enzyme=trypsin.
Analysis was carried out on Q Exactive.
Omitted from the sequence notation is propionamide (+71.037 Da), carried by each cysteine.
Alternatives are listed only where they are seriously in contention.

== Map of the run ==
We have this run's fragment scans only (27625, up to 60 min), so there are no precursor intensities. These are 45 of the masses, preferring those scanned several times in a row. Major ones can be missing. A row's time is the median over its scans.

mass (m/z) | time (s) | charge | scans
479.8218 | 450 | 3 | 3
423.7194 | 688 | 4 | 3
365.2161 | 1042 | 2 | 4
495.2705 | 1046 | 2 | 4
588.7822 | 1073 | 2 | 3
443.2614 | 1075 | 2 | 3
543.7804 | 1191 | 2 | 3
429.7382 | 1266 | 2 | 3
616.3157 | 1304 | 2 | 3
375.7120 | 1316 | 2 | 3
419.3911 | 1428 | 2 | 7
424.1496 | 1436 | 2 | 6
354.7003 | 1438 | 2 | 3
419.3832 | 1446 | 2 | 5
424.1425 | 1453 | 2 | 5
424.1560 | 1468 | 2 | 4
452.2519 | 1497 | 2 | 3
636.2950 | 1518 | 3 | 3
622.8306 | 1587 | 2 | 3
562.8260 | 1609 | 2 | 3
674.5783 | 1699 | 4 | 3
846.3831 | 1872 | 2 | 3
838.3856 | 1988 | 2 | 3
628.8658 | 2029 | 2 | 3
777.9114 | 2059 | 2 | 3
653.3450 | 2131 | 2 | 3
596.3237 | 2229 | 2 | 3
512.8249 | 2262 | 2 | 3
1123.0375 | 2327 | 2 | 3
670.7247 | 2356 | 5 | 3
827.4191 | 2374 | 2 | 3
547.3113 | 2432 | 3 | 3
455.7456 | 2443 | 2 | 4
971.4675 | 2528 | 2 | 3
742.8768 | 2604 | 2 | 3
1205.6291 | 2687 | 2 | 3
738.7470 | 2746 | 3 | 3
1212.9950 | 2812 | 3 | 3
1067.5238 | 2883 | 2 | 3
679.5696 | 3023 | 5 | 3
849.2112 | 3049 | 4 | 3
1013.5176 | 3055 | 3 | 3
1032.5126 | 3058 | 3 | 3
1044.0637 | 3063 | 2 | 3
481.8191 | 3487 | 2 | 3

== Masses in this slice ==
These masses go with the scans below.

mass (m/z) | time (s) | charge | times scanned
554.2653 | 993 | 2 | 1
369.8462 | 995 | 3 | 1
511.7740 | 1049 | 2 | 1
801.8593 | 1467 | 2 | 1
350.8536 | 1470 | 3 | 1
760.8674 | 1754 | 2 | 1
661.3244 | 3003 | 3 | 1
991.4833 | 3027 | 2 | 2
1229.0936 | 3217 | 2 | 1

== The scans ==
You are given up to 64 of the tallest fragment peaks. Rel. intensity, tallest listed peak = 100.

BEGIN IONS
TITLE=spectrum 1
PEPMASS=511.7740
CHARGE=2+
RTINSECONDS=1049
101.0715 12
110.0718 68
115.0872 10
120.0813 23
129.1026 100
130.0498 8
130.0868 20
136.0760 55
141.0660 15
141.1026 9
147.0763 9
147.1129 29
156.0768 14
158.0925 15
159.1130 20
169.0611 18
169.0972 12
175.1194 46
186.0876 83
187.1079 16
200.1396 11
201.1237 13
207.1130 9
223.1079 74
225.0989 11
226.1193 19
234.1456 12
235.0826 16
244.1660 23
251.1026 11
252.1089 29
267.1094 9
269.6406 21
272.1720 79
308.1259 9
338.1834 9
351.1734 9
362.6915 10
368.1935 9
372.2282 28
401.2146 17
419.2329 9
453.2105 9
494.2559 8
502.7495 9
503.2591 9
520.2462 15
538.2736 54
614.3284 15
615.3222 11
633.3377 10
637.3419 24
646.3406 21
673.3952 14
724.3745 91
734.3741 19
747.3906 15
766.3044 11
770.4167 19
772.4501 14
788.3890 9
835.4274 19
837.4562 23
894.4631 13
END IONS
Labelled peaks:
ion	m/z
imm(H)	110.0718
a2+	158.0925
b2-NH3+	169.0611
y1+	175.1194
b2+	186.0876
y4++	269.6406
y2+	272.1720
y6++	362.6915
b4-H2O+	368.1935
y3+	401.2146
y7++	419.2329
internal-SVHE	453.2105
precursor-NH3++	503.2591
y4+	538.2736
y5+	637.3419
y6+	724.3745
y7+	837.4562
Peptide: ANISVHEPR
Confidence: 99%
Could also be: -

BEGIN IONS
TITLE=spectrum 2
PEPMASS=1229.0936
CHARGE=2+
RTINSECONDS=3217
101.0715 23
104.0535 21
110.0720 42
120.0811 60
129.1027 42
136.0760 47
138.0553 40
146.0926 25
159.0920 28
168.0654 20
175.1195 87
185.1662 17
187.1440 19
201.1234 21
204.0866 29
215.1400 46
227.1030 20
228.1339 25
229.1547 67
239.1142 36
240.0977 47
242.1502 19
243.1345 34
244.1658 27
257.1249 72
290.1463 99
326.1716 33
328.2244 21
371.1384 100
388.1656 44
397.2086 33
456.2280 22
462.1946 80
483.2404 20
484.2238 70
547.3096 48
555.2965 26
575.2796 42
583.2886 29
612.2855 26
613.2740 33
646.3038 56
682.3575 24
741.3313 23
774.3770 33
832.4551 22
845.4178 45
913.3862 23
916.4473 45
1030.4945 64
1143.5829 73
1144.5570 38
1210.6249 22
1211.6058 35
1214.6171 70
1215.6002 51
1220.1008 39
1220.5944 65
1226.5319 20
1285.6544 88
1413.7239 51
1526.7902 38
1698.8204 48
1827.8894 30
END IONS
Labelled peaks:
ion	m/z
a1+	101.0715
imm(M)	104.0535
y1+	175.1195
internal-LE-CO	215.1400
internal-LN	228.1339
b2-H2O+	239.1142
b2-NH3+	240.0977
internal-LQ	242.1502
internal-LE	243.1345
b2+	257.1249
y2+	290.1463
b3-NH3+	371.1384
b3+	388.1656
y4+	462.1946
b4-H2O+	483.2404
b4-NH3+	484.2238
y5+	575.2796
b5-H2O+	612.2855
b6-H2O+	741.3313
y7+	774.3770
y8+	845.4178
y9+	916.4473
y10+	1030.4945
y11+	1143.5829
y12+	1214.6171
b11-NH3+	1226.5319
y13+	1285.6544
y14+	1413.7239
y15+	1526.7902
y18+	1827.8894
Peptide: QQMLEEGDLQAALNAAQAIGDDR
Confidence: 99%
Could also be: -

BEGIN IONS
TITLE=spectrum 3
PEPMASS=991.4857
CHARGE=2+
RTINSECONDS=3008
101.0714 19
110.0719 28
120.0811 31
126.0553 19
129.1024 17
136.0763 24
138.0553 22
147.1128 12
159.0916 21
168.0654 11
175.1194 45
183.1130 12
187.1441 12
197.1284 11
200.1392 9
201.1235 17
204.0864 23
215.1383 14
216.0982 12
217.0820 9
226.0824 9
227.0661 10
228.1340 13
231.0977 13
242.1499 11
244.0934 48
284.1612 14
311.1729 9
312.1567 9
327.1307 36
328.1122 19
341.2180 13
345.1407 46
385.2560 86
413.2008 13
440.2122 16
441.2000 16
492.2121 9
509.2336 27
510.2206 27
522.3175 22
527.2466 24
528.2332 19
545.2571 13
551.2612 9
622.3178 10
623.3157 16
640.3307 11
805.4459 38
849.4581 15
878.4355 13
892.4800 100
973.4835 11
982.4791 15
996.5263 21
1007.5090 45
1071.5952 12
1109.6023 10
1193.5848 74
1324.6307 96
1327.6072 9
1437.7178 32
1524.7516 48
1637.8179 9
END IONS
Labelled peaks:
ion	m/z
a1+	101.0714
imm(H)	110.0719
imm(W)	159.0916
y1+	175.1194
internal-LS-H2O	183.1130
internal-TL-CO	187.1441
internal-TL-H2O	197.1284
internal-LS	201.1235
internal-TL	215.1383
a2+	216.0982
internal-DT	217.0820
b2-H2O+	226.0824
b2-NH3+	227.0661
b2+	244.0934
b3-H2O+	327.1307
b3-NH3+	328.1122
b3+	345.1407
y3+	385.2560
b4-H2O+	440.2122
b4-NH3+	441.2000
y4+	522.3175
b5-H2O+	527.2466
b5-NH3+	528.2332
b5+	545.2571
b6-H2O+	640.3307
y6+	805.4459
y7+	892.4800
precursor-H2O++	982.4791
y8+	1007.5090
y9+	1193.5848
y10+	1324.6307
y11+	1437.7178
y12+	1524.7516
y13+	1637.8179
Peptide: QDTLSIMWDSPWHPIR
Confidence: 99%
Could also be: -

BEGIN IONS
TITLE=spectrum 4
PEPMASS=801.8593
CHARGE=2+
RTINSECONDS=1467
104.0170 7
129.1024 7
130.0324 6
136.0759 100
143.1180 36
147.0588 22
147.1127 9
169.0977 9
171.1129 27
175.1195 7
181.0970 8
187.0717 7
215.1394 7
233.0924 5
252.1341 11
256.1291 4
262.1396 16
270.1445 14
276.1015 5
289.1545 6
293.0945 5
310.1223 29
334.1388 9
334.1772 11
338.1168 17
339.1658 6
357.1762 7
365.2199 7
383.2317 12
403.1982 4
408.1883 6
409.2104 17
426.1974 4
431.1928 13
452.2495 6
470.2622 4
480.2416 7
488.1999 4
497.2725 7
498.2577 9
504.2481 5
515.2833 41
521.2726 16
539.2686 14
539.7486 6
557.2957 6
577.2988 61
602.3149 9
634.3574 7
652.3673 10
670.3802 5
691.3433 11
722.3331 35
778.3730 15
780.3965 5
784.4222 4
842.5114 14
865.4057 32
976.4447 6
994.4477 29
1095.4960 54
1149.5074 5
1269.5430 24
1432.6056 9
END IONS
Labelled peaks:
ion	m/z
y1-H2O+	129.1024
imm(Y)	136.0759
a2+	143.1180
y1+	147.1127
internal-PA	169.0977
b2+	171.1129
y2+	262.1396
internal-CT	276.1015
internal-YC-CO	310.1223
internal-AFD	334.1388
b3+	334.1772
internal-YC	338.1168
y3+	409.2104
internal-PAFD	431.1928
y4+	480.2416
y5+	577.2988
y6+	691.3433
y7+	778.3730
y8+	865.4057
y9-H2O+	976.4447
y9+	994.4477
y10+	1095.4960
y11+	1269.5430
y12+	1432.6056
Peptide: AVYCTESSNPAFDK
Confidence: 99%
Could also be: -

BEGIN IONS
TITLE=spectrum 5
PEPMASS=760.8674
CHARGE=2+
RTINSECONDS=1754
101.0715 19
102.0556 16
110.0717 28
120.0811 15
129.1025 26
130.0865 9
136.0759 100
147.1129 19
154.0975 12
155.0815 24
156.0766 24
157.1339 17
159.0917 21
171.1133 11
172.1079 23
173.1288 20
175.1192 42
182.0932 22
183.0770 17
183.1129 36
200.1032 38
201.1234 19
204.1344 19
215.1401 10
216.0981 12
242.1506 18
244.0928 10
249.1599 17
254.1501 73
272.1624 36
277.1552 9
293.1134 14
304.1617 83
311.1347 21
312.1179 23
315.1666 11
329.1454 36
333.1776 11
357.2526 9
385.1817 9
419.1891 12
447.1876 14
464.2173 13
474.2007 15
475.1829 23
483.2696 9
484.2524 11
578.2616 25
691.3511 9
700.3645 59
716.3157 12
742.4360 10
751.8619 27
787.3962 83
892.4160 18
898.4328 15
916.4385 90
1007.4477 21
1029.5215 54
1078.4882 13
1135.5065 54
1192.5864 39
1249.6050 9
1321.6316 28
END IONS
Labelled peaks:
ion	m/z
a1+	101.0715
imm(E)	102.0556
imm(Y)	136.0759
a2+	172.1079
y1+	175.1192
b2-H2O+	182.0932
b2-NH3+	183.0770
b2+	200.1032
internal-YL-CO	249.1599
internal-YL	277.1552
internal-EY	293.1134
y2+	304.1617
b3-H2O+	311.1347
b3-NH3+	312.1179
b3+	329.1454
y3+	419.1891
b4-H2O+	474.2007
b4-NH3+	475.1829
y6+	700.3645
precursor-H2O++	751.8619
y7+	787.3962
y8-H2O+	898.4328
y8+	916.4385
y9+	1029.5215
y10+	1192.5864
y11+	1321.6316
Peptide: QAEYLESPAIDER
Confidence: 99%
Could also be: -

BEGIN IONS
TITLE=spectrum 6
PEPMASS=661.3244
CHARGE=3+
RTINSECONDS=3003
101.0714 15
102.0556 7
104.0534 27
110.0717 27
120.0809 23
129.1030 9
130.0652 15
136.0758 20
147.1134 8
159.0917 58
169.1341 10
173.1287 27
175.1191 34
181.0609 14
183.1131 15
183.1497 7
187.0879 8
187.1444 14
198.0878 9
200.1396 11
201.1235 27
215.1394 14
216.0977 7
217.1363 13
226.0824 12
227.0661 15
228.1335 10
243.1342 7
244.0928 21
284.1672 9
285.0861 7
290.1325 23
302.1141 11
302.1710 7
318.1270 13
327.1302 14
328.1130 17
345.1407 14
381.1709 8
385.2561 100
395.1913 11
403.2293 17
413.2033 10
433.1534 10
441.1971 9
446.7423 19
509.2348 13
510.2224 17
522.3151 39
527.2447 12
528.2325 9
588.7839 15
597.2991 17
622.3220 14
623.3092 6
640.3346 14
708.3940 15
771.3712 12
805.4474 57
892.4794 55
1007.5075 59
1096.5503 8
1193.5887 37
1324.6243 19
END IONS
Same neutral mass as scan 3, in a different charge state and at about the same time. Recurring here: scan 3's y1+, y3+, y4+, y6+, y7+, y8+, y9+ and y10+.
Labelled peaks:
ion	m/z
a1+	101.0714
imm(M)	104.0534
imm(H)	110.0717
imm(W)	159.0917
internal-LS-CO	173.1287
y1+	175.1191
internal-LS-H2O	183.1131
internal-TL-CO	187.1444
internal-LS	201.1235
internal-TL	215.1394
a2+	216.0977
b2-H2O+	226.0824
b2-NH3+	227.0661
b2+	244.0928
internal-MW-CO	290.1325
internal-WD	302.1141
internal-TLS	302.1710
internal-MW	318.1270
b3-H2O+	327.1302
b3-NH3+	328.1130
b3+	345.1407
y3+	385.2561
y6++	403.2293
internal-MWD	433.1534
b4-NH3+	441.1971
y7++	446.7423
y4+	522.3151
b5-H2O+	527.2447
b5-NH3+	528.2325
y9-NH3++	588.7839
y9++	597.2991
b6-H2O+	640.3346
y5+	708.3940
b7-H2O+	771.3712
y6+	805.4474
y7+	892.4794
y8+	1007.5075
y9+	1193.5887
y10+	1324.6243
Peptide: QDTLSIMWDSPWHPIR
Confidence: 99%
Could also be: -

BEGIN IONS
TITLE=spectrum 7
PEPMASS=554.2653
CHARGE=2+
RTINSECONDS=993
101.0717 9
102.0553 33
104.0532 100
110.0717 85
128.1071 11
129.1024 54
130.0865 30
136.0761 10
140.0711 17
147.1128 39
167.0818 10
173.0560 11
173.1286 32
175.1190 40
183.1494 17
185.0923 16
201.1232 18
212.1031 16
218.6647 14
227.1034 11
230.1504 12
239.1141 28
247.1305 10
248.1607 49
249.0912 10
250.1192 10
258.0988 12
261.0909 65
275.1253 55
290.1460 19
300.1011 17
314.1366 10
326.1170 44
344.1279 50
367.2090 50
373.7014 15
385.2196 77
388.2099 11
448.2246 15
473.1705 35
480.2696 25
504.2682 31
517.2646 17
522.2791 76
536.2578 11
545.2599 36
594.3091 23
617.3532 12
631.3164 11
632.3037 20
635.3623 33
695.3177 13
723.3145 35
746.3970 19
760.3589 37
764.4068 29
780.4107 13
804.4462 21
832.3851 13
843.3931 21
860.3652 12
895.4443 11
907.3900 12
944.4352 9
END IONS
Labelled peaks:
ion	m/z
imm(Q)	101.0717
imm(E)	102.0553
imm(M)	104.0532
imm(H)	110.0717
y1-H2O+	129.1024
y1-NH3+	130.0865
y1+	147.1128
a2+	185.0923
y2-H2O+	230.1504
internal-HT	239.1141
internal-HH-CO	247.1305
y2+	248.1607
internal-ME	261.0909
internal-HH	275.1253
b3-H2O+	326.1170
b3+	344.1279
y3-H2O+	367.2090
y6-H2O++	373.7014
y3+	385.2196
internal-IHH	388.2099
y7++	448.2246
b4+	473.1705
y4-H2O+	504.2682
y4+	522.2791
precursor-H2O++	545.2599
y5-H2O+	617.3532
y5+	635.3623
a6+	695.3177
b6+	723.3145
y6-H2O+	746.3970
y6+	764.4068
b7+	860.3652
y7+	895.4443
Peptide: [-17.0265]-QTMEIHHTK
Confidence: 99%
Could also be: -

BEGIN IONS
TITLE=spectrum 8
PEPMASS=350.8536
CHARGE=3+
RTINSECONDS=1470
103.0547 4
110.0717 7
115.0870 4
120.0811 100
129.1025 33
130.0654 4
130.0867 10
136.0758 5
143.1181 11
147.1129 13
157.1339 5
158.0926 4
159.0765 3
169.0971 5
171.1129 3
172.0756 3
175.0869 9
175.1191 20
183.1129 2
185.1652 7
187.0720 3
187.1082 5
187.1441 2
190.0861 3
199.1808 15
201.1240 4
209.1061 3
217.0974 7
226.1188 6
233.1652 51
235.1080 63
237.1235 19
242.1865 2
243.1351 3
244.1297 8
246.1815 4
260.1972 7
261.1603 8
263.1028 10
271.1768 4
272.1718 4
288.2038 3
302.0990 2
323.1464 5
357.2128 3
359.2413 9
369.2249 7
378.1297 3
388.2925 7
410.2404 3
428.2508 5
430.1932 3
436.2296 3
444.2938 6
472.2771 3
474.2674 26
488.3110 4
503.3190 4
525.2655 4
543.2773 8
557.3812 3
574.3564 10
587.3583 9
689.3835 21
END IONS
Labelled peaks:
ion	m/z
imm(F)	120.0811
y1-H2O+	129.1025
y1-NH3+	130.0867
y1+	147.1129
a2+	187.1082
y2-H2O+	242.1865
y2+	260.1972
internal-DAD	302.0990
internal-DKL	357.2128
internal-DFD	378.1297
y3+	388.2925
internal-ADKL	428.2508
internal-DADK	430.1932
y4+	503.3190
y5+	574.3564
y6+	689.3835
Peptide: VDFDADKLK
Confidence: 99%
Could also be: -

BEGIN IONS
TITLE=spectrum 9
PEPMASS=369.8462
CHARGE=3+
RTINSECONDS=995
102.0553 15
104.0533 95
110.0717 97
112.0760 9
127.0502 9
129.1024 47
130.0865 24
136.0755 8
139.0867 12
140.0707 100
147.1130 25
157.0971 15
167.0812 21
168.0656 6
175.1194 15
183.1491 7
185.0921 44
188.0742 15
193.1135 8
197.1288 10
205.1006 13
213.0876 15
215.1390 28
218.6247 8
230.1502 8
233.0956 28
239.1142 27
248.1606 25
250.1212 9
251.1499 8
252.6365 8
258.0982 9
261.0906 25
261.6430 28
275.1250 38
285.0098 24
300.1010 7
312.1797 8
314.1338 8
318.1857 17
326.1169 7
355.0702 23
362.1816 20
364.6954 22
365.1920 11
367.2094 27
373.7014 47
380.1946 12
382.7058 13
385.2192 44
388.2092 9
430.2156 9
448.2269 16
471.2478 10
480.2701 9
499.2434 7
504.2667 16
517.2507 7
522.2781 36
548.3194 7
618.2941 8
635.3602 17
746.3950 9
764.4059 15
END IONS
Same neutral mass as scan 7, at another charge and at about the same time. Shared peaks include that scan's y1+, y2+, y3+, y4+, y5+, y6+ and y7++.
Labelled peaks:
ion	m/z
imm(E)	102.0553
imm(M)	104.0533
imm(H)	110.0717
y1-H2O+	129.1024
y1-NH3+	130.0865
y1+	147.1130
a2+	185.0921
y3++	193.1135
internal-TM-CO	205.1006
b2+	213.0876
y2-H2O+	230.1502
internal-TM	233.0956
internal-HT	239.1142
y2+	248.1606
internal-IH	251.1499
y4-H2O++	252.6365
internal-ME	261.0906
y4++	261.6430
internal-HH	275.1250
y5++	318.1857
b3-H2O+	326.1169
internal-EIH-H2O	362.1816
y3-H2O+	367.2094
y6-H2O++	373.7014
internal-EIH	380.1946
y6++	382.7058
y3+	385.2192
internal-IHH	388.2092
y7++	448.2269
y4-H2O+	504.2667
internal-EIHH	517.2507
y4+	522.2781
y5+	635.3602
y6-H2O+	746.3950
y6+	764.4059
Peptide: [-17.0265]-QTMEIHHTK
Confidence: 99%
Could also be: -

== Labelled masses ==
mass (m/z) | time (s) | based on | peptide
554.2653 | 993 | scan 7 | [-17.0265]-QTMEIHHTK
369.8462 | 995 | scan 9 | [-17.0265]-QTMEIHHTK
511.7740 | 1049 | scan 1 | ANISVHEPR
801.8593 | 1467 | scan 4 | AVYCTESSNPAFDK
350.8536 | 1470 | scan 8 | VDFDADKLK
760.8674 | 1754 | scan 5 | QAEYLESPAIDER
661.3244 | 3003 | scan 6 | QDTLSIMWDSPWHPIR
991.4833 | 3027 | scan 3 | QDTLSIMWDSPWHPIR
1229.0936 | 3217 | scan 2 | QQMLEEGDLQAALNAAQAIGDDR